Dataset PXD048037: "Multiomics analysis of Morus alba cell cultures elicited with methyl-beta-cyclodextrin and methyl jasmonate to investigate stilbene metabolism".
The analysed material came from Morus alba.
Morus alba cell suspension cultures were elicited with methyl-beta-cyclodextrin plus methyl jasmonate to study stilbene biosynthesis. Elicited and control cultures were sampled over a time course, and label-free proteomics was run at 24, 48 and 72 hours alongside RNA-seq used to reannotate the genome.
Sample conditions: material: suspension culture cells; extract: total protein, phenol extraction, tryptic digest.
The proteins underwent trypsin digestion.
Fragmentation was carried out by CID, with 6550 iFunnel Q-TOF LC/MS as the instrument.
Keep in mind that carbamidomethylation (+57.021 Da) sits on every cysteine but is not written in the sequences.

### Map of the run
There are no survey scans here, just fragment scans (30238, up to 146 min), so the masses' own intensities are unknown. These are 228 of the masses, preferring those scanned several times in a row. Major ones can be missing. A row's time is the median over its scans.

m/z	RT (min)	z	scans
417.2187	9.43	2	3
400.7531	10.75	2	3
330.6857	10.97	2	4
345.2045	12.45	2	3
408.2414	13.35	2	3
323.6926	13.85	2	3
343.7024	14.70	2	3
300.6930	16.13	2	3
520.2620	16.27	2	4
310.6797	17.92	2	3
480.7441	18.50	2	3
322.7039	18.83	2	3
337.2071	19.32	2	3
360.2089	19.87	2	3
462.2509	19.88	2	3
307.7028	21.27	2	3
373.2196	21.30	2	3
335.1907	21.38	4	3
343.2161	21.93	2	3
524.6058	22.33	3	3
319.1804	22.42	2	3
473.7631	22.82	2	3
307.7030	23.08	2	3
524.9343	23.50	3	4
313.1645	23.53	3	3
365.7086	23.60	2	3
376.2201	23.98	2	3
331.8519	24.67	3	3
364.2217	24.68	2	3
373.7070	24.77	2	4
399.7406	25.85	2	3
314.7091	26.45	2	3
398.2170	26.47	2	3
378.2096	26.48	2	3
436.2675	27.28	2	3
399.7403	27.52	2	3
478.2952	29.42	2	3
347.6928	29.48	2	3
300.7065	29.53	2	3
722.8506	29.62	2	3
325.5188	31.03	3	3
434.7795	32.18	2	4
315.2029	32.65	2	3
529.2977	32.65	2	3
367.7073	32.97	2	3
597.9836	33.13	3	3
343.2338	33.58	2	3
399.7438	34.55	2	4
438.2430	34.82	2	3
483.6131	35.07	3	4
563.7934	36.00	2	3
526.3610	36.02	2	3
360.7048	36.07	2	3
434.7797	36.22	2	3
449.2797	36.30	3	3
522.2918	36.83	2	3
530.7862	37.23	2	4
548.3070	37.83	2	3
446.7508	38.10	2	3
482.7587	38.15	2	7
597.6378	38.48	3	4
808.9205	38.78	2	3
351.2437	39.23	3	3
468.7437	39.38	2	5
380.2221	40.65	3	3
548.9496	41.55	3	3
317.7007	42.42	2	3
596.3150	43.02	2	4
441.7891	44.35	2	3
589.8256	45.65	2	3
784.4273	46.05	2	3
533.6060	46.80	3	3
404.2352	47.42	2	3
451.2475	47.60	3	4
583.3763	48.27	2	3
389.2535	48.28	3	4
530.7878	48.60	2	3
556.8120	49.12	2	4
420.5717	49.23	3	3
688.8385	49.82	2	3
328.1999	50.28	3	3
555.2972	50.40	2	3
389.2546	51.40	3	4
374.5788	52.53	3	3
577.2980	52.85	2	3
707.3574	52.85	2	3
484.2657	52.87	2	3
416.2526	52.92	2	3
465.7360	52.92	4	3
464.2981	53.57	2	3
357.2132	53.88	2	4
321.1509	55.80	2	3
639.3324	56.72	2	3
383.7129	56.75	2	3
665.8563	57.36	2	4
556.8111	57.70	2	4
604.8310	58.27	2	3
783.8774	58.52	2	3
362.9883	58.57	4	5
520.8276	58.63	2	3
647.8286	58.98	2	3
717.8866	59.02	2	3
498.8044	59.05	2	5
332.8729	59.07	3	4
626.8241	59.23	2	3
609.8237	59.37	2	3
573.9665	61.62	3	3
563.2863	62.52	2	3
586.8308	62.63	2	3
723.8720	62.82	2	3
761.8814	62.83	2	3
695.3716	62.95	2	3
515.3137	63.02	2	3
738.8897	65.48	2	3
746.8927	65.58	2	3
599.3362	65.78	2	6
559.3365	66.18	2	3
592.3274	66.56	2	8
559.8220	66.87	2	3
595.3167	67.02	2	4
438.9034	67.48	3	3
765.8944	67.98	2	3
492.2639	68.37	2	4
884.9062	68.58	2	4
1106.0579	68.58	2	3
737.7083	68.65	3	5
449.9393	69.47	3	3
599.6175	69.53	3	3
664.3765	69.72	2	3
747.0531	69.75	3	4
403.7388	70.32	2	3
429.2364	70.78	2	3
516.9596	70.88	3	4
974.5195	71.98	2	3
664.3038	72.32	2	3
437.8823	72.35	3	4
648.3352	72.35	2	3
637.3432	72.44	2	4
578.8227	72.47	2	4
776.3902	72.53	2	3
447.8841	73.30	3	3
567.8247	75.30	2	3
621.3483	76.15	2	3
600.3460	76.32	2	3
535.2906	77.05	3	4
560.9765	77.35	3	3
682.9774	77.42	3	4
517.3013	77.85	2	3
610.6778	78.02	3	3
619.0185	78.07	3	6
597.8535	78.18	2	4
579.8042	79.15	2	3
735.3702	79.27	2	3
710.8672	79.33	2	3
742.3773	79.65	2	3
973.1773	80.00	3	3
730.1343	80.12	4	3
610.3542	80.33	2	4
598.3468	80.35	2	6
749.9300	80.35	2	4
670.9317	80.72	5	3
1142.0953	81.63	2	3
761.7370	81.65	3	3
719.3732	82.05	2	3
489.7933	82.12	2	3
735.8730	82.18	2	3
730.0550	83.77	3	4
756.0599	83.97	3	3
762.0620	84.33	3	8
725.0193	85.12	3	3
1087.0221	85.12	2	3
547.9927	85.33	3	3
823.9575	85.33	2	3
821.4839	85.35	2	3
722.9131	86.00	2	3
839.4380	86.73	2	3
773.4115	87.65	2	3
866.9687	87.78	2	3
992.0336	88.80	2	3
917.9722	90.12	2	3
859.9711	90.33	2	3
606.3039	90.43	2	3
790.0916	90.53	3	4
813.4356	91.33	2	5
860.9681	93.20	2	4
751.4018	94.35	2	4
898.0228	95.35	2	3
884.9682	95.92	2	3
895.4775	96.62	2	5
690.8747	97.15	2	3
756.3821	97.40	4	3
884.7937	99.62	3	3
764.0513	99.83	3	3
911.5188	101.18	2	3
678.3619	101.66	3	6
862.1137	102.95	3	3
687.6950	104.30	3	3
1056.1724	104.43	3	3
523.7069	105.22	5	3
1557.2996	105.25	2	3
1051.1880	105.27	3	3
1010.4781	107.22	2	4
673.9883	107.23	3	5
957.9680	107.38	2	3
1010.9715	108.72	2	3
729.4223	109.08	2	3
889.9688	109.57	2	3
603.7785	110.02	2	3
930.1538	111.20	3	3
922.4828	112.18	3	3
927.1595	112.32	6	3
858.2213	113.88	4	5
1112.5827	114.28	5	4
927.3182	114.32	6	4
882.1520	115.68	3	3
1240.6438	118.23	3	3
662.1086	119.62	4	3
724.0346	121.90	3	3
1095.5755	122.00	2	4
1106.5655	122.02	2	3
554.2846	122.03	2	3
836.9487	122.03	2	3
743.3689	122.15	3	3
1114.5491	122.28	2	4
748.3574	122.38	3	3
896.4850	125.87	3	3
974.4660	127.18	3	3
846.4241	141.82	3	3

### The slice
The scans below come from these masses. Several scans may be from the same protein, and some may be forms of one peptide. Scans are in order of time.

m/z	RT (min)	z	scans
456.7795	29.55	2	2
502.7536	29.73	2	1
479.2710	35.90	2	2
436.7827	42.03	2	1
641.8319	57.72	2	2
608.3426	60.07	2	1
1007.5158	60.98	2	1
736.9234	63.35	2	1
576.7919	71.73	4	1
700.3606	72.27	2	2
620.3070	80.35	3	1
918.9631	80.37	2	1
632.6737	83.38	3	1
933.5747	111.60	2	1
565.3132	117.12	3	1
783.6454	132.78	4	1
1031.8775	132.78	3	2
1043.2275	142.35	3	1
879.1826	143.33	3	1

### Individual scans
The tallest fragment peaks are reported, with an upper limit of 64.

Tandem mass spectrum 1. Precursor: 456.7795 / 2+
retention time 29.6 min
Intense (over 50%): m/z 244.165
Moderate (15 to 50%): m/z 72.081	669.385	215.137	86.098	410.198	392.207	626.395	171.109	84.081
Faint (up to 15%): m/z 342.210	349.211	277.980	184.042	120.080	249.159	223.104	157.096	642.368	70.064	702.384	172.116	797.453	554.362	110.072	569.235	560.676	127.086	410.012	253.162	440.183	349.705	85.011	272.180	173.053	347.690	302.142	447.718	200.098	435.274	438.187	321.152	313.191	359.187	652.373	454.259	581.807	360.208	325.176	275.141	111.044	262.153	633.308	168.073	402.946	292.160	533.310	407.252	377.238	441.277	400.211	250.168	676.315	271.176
Candidate sequences:
* [Carbamyl]-VKAVIDPK (0.60)
* VK[Carbamyl]AVIDPK (0.25)
* other (0.15)
Localization is not certain.
From: Quinone oxidoreductase-like protein (L484_020498, W9SPT9, Morus notabilis)
Fragment annotation, taking the likeliest candidate: imm. P (70.064), imm. V (72.081), imm. K-17 (84.081), imm. L/I (86.098), y2 (244.165), b2-18 (253.162), b2 (271.176), b3 (342.210), y3 (359.187), b4 (441.277), y4-18 (454.259), b5 (554.362), y6 (642.368), b6 (669.385)

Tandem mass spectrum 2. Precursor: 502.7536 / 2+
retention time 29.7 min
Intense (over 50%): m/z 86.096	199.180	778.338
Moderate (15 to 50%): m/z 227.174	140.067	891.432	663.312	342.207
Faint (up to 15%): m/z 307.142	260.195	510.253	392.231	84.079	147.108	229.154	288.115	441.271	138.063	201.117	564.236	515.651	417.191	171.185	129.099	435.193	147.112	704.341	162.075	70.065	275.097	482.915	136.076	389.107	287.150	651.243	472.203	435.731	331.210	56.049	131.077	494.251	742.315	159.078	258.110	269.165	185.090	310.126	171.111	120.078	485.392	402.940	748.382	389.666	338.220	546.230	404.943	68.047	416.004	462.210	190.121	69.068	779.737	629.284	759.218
Candidate sequences:
* ILDVEQCK (0.90)
From: Leucine aminopeptidase 3 (L484_002874, W9RX96, Morus notabilis)
Fragment annotation: imm. K-17 (84.079), imm. L/I (86.096), y1 (147.112), a2 (199.180), b2 (227.174), internal EQ (258.110), y2 (307.142), b3 (342.207), y6(2+) (389.666), y3-18 (417.191), b4 (441.271), internal DVEQ (472.203), p-17(2+) (494.251), y4-18 (546.230), y4 (564.236), y5 (663.312), y6 (778.338), y7 (891.432)

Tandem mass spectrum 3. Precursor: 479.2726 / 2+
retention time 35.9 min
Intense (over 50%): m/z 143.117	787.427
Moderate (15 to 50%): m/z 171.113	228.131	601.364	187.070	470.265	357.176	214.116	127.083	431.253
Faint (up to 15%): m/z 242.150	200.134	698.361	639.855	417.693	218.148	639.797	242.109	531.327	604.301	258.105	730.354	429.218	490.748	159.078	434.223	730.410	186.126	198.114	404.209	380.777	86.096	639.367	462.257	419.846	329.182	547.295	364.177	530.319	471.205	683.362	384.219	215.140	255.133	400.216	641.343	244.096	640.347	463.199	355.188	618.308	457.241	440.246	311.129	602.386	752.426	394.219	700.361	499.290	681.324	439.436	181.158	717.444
Candidate sequences:
* GLGEAVAAAAK (0.99)
From: Leucine aminopeptidase 3 (L484_002874, W9RX96, Morus notabilis)
Fragment annotation: imm. L/I (86.096), a2 (143.117), b2 (171.113), internal GE (187.070), internal AAA (214.116), y2 (218.148), b3 (228.131), internal AVA (242.150), a4 (329.182), b4 (357.176), y9(2+) (394.219), y5 (431.253), p-18(2+) (470.265), y7 (601.364), y8 (730.410), y9 (787.427)

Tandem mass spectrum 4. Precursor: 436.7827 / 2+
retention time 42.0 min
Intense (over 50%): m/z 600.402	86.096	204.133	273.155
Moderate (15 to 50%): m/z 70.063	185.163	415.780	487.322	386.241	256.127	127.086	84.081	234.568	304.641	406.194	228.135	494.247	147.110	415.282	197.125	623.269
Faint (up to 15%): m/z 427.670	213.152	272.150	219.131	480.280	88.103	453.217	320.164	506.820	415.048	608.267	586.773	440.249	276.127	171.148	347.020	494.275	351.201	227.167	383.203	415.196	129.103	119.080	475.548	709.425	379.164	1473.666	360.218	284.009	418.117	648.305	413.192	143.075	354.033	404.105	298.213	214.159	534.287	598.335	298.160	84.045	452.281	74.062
Candidate sequences:
* TK[Carbamyl]LALVGK (0.85)
* other (0.15)
From: Leucine aminopeptidase 3 (L484_002874, W9RX96, Morus notabilis)
Fragment annotation: imm. K-17 (84.081), imm. L/I (86.096), y1-18 (129.103), y1 (147.110), y2 (204.133), b2-17 (256.127), b2 (273.155), internal LAL (298.213), b3 (386.241), b4-17 (440.249), y5 (487.322), y6 (600.402), b7-17 (709.425)

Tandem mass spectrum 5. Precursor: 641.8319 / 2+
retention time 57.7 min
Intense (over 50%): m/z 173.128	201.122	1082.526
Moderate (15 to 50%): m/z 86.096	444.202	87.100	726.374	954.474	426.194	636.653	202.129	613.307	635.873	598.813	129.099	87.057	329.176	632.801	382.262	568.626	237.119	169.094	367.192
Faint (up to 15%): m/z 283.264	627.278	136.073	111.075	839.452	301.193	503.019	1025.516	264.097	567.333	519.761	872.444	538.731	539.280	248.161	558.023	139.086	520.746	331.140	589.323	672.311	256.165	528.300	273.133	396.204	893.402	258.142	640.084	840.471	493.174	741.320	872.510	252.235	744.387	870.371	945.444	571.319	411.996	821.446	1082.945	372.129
Candidate sequences:
* SLGADLSIDYTK (0.99)
From: Quinone oxidoreductase-like protein (L484_020498, W9SPT9, Morus notabilis)
Fragment annotation: imm. L/I (86.096), imm. Y (136.073), a2 (173.128), b2 (201.122), y2 (248.161), b3 (258.142), b4 (329.176), b5-18 (426.194), b5 (444.202), b6-18 (539.280), y6 (726.374), y7-18 (821.446), y7 (839.452), b9 (872.444), y8 (954.474), y9 (1025.516), y10 (1082.526)

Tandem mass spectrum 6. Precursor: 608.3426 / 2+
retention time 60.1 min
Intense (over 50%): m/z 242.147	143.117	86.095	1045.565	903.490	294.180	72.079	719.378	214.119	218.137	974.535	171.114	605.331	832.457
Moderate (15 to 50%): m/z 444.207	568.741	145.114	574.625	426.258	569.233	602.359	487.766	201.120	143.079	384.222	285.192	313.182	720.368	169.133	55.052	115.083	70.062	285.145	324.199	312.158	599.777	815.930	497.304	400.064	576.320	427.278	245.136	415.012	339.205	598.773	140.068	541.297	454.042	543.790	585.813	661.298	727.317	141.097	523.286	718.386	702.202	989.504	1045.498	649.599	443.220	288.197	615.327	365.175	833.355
Candidate sequences:
* VAAAALNPVDFK (0.65)
* VAAAAINPVDFK (0.30)
The I/L forms fit the peaks equally well.
From: a variant or close relative of Quinone oxidoreductase-like protein (L484_020498, W9SPT9, Morus notabilis)
Fragment annotation, taking the likeliest candidate: imm. P (70.062), imm. V (72.079), imm. L/I (86.095), a2 (143.117), b2 (171.114), internal AAA (214.119), b3 (242.147), a4 (285.192), y2 (294.180), b4 (313.182), b5 (384.222), y9(2+) (487.766), b6 (497.304), y10(2+) (523.286), y5 (605.331), y6 (719.378), y7 (832.457), y8 (903.490), y9 (974.535), y10 (1045.565)

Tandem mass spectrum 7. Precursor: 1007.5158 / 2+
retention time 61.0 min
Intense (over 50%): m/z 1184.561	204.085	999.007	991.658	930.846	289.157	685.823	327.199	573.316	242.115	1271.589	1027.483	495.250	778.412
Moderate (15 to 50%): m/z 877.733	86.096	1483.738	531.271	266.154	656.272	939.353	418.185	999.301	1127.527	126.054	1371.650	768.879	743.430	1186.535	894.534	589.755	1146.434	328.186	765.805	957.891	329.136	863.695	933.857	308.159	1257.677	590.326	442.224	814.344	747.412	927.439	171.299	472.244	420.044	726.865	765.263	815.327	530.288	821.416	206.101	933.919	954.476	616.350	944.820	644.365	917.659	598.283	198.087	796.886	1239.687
Candidate sequences:
* LSTASAIVSGTVLGTHDDNR (0.99)
From: Leucine aminopeptidase 3 (L484_002874, W9RX96, Morus notabilis)
Fragment annotation: imm. L/I (86.096), y2 (289.157), b5-18 (442.224), b6 (531.271), b7 (644.365), y5 (656.272), y13(2+) (685.823), b8 (743.430), y15-18(2+) (768.879), y7 (814.344), y16(2+) (821.416), y8 (927.439), p-17(2+) (999.007), y10 (1127.527), y11 (1184.561), b14-18 (1239.687), y12 (1271.589), y14 (1483.738)

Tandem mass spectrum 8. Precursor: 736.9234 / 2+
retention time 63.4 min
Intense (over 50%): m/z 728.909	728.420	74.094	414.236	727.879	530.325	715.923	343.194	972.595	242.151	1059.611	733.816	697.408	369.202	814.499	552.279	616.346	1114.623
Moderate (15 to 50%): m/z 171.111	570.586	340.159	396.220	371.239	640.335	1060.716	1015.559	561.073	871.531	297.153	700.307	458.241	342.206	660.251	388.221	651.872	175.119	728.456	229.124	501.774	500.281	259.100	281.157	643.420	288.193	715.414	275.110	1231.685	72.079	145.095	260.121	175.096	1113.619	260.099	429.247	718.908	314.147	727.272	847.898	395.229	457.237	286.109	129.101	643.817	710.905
Candidate sequences:
* VAATASTGK[Carbamyl]LELLR (0.80)
* other (0.20)
From: Quinone oxidoreductase-like protein (L484_020498, W9SPT9, Morus notabilis), if the peptide is right
Fragment annotation: imm. V (72.079), b2 (171.111), y1 (175.119), b3 (242.151), internal TAS (260.121), b4 (343.194), b5-18 (396.220), b5 (414.236), y4 (530.325), y11(2+) (616.346), y5 (643.420), y12(2+) (651.872), p-17(2+) (728.420), y6 (814.499), y7 (871.531), y8 (972.595), y9 (1059.611), y10-17 (1113.619), y11 (1231.685)

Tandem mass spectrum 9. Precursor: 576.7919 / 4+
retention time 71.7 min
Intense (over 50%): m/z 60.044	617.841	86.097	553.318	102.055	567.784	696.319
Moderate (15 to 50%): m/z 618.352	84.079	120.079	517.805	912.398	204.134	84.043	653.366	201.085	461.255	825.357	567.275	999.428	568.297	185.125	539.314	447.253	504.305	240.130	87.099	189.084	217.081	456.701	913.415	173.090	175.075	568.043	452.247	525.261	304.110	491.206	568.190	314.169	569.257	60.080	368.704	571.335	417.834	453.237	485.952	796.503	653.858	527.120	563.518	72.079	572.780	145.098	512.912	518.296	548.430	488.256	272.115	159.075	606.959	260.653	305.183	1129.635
Candidate sequences:
* KLDSHLGGLLAEASSEEDFTGK (0.99)
From: Leucine aminopeptidase 3 (L484_002874, W9RX96, Morus notabilis)
Fragment annotation: imm. S (60.044), imm. E-18 (84.043), imm. L/I (86.097), imm. L/I isotope (87.099), imm. E (102.055), imm. F (120.079), y2 (204.134), y3 (305.183), internal LAE (314.169), y4 (452.247), y8(2+) (456.701), b9(2+) (461.255), y9-18(2+) (491.206), b10(2+) (517.805), b11(2+) (553.318), y5 (567.275), b12(2+) (617.841), b13(2+) (653.366), y6 (696.319), y7 (825.357), y8 (912.398), y9 (999.428)

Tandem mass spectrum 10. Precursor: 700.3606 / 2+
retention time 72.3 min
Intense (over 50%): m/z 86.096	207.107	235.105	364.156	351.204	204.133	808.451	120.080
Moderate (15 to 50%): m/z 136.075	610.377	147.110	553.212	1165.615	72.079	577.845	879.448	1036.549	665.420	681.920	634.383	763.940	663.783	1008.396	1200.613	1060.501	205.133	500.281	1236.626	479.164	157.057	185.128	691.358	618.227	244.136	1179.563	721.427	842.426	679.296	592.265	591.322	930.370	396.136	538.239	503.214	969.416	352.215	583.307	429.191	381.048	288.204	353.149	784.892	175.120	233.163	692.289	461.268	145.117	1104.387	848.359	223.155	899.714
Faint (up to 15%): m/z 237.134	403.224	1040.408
Candidate sequences:
* YAEDLSSGILFGK (0.99)
From: Leucine aminopeptidase 3 (L484_002874, W9RX96, Morus notabilis)
Fragment annotation: imm. L/I (86.096), imm. F (120.080), imm. Y (136.075), y1 (147.110), y2 (204.133), b2 (235.105), y3 (351.204), y7-18(2+) (352.215), b3 (364.156), y9(2+) (461.268), y11(2+) (583.307), b5 (592.265), y6 (634.383), b6 (679.296), p-18(2+) (691.358), y7 (721.427), y8 (808.451), y10 (1036.549), y11 (1165.615), y12 (1236.626)

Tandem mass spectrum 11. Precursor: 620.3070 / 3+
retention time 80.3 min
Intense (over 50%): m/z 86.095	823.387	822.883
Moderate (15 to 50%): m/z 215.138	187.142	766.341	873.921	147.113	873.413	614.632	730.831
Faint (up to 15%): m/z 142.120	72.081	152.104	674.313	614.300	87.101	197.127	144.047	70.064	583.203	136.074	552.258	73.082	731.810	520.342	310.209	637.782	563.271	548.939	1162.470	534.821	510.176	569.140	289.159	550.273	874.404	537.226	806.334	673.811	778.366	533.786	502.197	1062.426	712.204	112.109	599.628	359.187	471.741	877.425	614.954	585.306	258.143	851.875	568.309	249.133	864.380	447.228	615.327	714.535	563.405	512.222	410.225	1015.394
Candidate sequences: unidentified

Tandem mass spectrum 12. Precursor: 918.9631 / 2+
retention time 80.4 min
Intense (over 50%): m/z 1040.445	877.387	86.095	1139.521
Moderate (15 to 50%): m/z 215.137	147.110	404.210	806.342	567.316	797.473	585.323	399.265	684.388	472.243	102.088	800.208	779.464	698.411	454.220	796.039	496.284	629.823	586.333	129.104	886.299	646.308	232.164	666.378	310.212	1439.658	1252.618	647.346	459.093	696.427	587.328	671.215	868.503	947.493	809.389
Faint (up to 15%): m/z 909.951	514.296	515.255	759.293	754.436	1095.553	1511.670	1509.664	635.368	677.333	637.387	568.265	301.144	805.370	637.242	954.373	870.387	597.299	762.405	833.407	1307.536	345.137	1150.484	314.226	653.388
Candidate sequences:
* LTLADALVYACNQGAEK (0.99)
From: Leucine aminopeptidase 3 (L484_002874, W9RX96, Morus notabilis)
Fragment annotation: imm. L/I (86.095), y1 (147.110), b2 (215.137), b3-18 (310.212), b4 (399.265), y4 (404.210), b5-18 (496.284), b5 (514.296), y5-17 (515.255), b6-18 (567.316), b6 (585.323), y6 (646.308), b7 (698.411), b8-18 (779.464), b8 (797.473), y7 (806.342), y8 (877.387), p-18(2+) (909.951), y9 (1040.445), y10 (1139.521), y11 (1252.618)

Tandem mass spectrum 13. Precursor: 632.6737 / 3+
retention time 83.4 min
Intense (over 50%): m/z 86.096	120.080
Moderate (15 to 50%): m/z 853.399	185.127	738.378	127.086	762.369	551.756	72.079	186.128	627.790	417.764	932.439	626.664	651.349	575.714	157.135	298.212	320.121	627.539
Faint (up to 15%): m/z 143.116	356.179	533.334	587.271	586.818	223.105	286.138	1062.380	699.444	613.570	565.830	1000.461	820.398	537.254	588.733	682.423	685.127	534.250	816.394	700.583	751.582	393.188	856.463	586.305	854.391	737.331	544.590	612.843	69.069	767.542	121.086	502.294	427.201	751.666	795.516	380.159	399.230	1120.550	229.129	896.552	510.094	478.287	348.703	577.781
Candidate sequences:
* LALVGK[Carbamyl]GLTFDSGGYNIK (0.35)
* other (0.65)
From: Leucine aminopeptidase 3 (L484_002874, W9RX96, Morus notabilis), if the peptide is right
Fragment annotation: imm. V (72.079), imm. L/I (86.096), imm. F (120.080), imm. F isotope (121.086), a2 (157.135), b2 (185.127), b3 (298.212), y8(2+) (427.201), p-18(3+) (626.664), y6 (651.349), b7 (682.423), y7 (738.378), b8 (795.516), y8 (853.399), y16(2+) (856.463), b9 (896.552), y9 (1000.461)

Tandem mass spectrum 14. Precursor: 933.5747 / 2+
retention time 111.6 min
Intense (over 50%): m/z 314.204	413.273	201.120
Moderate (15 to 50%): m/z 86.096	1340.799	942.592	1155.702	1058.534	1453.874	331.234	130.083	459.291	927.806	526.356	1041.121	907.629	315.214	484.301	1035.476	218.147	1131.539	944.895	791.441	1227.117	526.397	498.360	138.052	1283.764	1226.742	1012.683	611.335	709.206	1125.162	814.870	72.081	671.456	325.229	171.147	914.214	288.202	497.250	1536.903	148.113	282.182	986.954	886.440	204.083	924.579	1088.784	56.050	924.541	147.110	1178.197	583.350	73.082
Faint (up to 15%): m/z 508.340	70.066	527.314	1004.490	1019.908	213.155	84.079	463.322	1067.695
Candidate sequences:
* SILVLGGAGGVGTLVIQLAK (0.99)
From: Quinone oxidoreductase-like protein (L484_020498, W9SPT9, Morus notabilis)
Fragment annotation: imm. V (72.081), imm. K-17 (84.079), imm. L/I (86.096), y1 (147.110), b2 (201.120), y2 (218.147), b3 (314.204), y3 (331.234), b4 (413.273), y4 (459.291), a5 (498.360), b5-18 (508.340), b5 (526.356), y6 (671.456), b11 (924.541), p-18(2+) (924.579), y9 (942.592), y12 (1155.702), y13 (1226.742), y14 (1283.764), y15 (1340.799), y16 (1453.874)

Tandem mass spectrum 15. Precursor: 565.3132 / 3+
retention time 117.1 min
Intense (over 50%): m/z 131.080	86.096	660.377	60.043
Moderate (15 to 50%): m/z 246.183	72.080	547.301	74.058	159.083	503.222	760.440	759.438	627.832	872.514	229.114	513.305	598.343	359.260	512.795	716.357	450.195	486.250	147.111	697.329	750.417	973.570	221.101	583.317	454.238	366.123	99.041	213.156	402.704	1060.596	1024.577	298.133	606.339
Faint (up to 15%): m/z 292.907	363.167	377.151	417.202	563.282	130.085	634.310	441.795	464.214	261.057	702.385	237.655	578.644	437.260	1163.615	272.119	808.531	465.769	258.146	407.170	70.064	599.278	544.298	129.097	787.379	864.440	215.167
Candidate sequences:
* SATGFGISTLVEWVVK (0.99)
From: Leucine aminopeptidase 3 (L484_002874, W9RX96, Morus notabilis)
Fragment annotation: a1 (60.043), imm. V (72.080), imm. T (74.058), imm. L/I (86.096), y1-17 (130.085), a2 (131.080), y1 (147.111), y2 (246.183), internal GIS (258.146), internal TGFG (363.167), b5 (464.214), b6-18 (503.222), b7 (634.310), y5 (660.377), y6 (759.438), y7 (872.514), y8 (973.570), y9 (1060.596), b12 (1163.615)

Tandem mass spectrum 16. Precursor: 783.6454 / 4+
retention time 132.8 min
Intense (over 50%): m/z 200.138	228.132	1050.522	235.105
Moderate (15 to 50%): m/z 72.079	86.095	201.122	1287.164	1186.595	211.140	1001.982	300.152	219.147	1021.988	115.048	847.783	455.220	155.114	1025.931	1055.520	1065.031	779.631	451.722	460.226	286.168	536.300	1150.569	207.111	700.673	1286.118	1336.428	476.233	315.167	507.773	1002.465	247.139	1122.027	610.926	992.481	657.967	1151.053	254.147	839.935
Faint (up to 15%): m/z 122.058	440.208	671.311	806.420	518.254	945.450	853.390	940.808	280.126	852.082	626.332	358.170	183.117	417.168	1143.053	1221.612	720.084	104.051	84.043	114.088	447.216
Candidate sequences: no peptide assigned

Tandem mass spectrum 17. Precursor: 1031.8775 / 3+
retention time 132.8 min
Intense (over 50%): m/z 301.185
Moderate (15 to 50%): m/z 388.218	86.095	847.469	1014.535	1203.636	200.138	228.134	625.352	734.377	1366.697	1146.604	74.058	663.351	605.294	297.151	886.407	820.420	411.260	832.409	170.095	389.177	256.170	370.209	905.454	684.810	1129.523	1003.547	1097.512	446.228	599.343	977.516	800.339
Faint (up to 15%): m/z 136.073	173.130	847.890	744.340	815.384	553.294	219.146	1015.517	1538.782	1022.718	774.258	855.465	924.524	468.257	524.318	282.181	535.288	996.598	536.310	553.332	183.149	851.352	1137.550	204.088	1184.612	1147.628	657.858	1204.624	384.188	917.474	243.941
Candidate sequences:
* NLSFVEAASLPLALETAYGGLELAQFSPGK (0.90)
From: Quinone oxidoreductase-like protein (L484_020498, W9SPT9, Morus notabilis)
Fragment annotation: imm. L/I (86.095), imm. Y (136.073), a2 (200.138), b2 (228.134), internal PLA (282.181), b3-18 (297.151), y3 (301.185), y4-18 (370.209), y4 (388.218), internal SLPL (411.260), y5 (535.288), internal PLALET (625.352), y6 (663.351), y7 (734.377), b8-17 (815.384), b8 (832.409), y8 (847.469), y18-18(2+) (917.474), b10-18 (1014.535), b10-17 (1015.517), y11 (1146.604), y12 (1203.636), y13 (1366.697), y15 (1538.782)

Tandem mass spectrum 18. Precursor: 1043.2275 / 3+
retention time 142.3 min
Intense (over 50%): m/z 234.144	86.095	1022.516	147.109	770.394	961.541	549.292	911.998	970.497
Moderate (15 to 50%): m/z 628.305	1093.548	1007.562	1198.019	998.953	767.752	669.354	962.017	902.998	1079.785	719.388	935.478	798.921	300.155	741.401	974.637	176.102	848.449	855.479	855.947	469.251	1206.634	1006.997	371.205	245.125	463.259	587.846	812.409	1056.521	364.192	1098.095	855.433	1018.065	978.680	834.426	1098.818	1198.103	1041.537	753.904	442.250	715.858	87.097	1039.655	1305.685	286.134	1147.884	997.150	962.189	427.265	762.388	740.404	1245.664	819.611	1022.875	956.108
Candidate sequences:
* GLGEAVAAAAK[Carbamyl]AAQSAEVAIVLASSEGLSVESK (0.35)
* other (0.65)
From: Leucine aminopeptidase 3 (L484_002874, W9RX96, Morus notabilis), if the peptide is right
Fragment annotation: imm. L/I (86.095), y2 (234.144), internal LGE (300.155), y5 (549.292), b8 (669.354), y7 (719.388), b9 (740.404), b17(2+) (770.394), y8 (848.449), b19(2+) (855.433), b20-18(2+) (902.998), b20(2+) (911.998), y9 (935.478), b21(2+) (961.541), b22(2+) (1018.065), y10 (1022.516), y11 (1093.548), y12 (1206.634), y13 (1305.685)

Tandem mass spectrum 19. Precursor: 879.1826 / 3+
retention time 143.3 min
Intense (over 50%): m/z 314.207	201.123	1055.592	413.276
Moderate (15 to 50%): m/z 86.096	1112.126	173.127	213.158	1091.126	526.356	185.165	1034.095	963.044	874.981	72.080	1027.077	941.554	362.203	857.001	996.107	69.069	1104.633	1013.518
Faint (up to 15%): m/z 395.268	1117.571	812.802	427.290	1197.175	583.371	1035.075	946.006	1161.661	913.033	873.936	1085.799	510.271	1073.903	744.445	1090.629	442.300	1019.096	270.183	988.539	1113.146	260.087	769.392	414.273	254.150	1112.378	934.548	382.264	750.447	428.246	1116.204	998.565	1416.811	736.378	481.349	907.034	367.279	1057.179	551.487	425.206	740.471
Candidate sequences:
* SILVLGGAGGVGTLVIQLAKHVFGASK[Carbamyl] (0.15)
* SILVLGGAGGVGTLVIQLAK[Carbamyl]HVFGASK (0.15)
* other (0.70)
Localization is not certain.
From: Quinone oxidoreductase-like protein (L484_020498, W9SPT9, Morus notabilis), if the peptide is right
Fragment annotation, taking the likeliest candidate: imm. V (72.080), imm. L/I (86.096), a2 (173.127), internal LV-28 (185.165), b2 (201.123), internal LV (213.158), b3 (314.207), b4-18 (395.268), b4 (413.276), internal TLVI (427.290), b5 (526.356), b6 (583.371), b9-18 (750.447), y18(2+) (934.548), y19(2+) (963.044), y20(2+) (998.565), y21(2+) (1027.077), y22(2+) (1055.592), y23(2+) (1112.126), y24(2+) (1161.661)

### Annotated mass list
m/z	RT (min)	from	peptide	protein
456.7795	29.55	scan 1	[Carbamyl]-VKAVIDPK (site uncertain)	Quinone oxidoreductase-like protein (W9SPT9)
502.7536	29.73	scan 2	ILDVEQCK	Leucine aminopeptidase 3 (W9RX96)
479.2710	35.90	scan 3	GLGEAVAAAAK	Leucine aminopeptidase 3 (W9RX96)
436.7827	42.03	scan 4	TK[Carbamyl]LALVGK	Leucine aminopeptidase 3 (W9RX96)
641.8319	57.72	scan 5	SLGADLSIDYTK	Quinone oxidoreductase-like protein (W9SPT9)
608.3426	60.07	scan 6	VAAAALNPVDFK (I or L uncertain)	a variant or close relative of Quinone oxidoreductase-like protein (W9SPT9)
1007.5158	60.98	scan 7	LSTASAIVSGTVLGTHDDNR	Leucine aminopeptidase 3 (W9RX96)
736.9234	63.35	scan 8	VAATASTGK[Carbamyl]LELLR (uncertain)	Quinone oxidoreductase-like protein (W9SPT9), if the peptide is right
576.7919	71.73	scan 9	KLDSHLGGLLAEASSEEDFTGK	Leucine aminopeptidase 3 (W9RX96)
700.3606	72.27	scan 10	YAEDLSSGILFGK	Leucine aminopeptidase 3 (W9RX96)
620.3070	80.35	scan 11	unlabelled	-
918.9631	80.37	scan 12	LTLADALVYACNQGAEK	Leucine aminopeptidase 3 (W9RX96)
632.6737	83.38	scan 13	LALVGK[Carbamyl]GLTFDSGGYNIK (only a guess)	Leucine aminopeptidase 3 (W9RX96), if the peptide is right
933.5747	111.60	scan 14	SILVLGGAGGVGTLVIQLAK	Quinone oxidoreductase-like protein (W9SPT9)
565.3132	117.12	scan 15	SATGFGISTLVEWVVK	Leucine aminopeptidase 3 (W9RX96)
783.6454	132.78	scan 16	unlabelled	-
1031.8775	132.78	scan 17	NLSFVEAASLPLALETAYGGLELAQFSPGK	Quinone oxidoreductase-like protein (W9SPT9)
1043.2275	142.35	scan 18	GLGEAVAAAAK[Carbamyl]AAQSAEVAIVLASSEGLSVESK (only a guess)	Leucine aminopeptidase 3 (W9RX96), if the peptide is right
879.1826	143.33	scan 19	SILVLGGAGGVGTLVIQLAKHVFGASK[Carbamyl] (only a guess)	Quinone oxidoreductase-like protein (W9SPT9), if the peptide is right

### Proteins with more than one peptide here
- Scans 1, 5, 6, 14 and 17: 5 peptides of Quinone oxidoreductase-like protein (L484_020498, W9SPT9, Morus notabilis) or of its close relatives. Scans 8 and 19 may belong here too.
- Scans 2, 3, 4, 7, 9, 10, 12 and 15: 8 peptides of Leucine aminopeptidase 3 (L484_002874, W9RX96, Morus notabilis). These scans cover residues 117-138, 172-182, 205-224, 254-266, 300-307, 341-348, 438-454 and 561-576 of its 579 residues. Scans 13 and 18 may belong here too.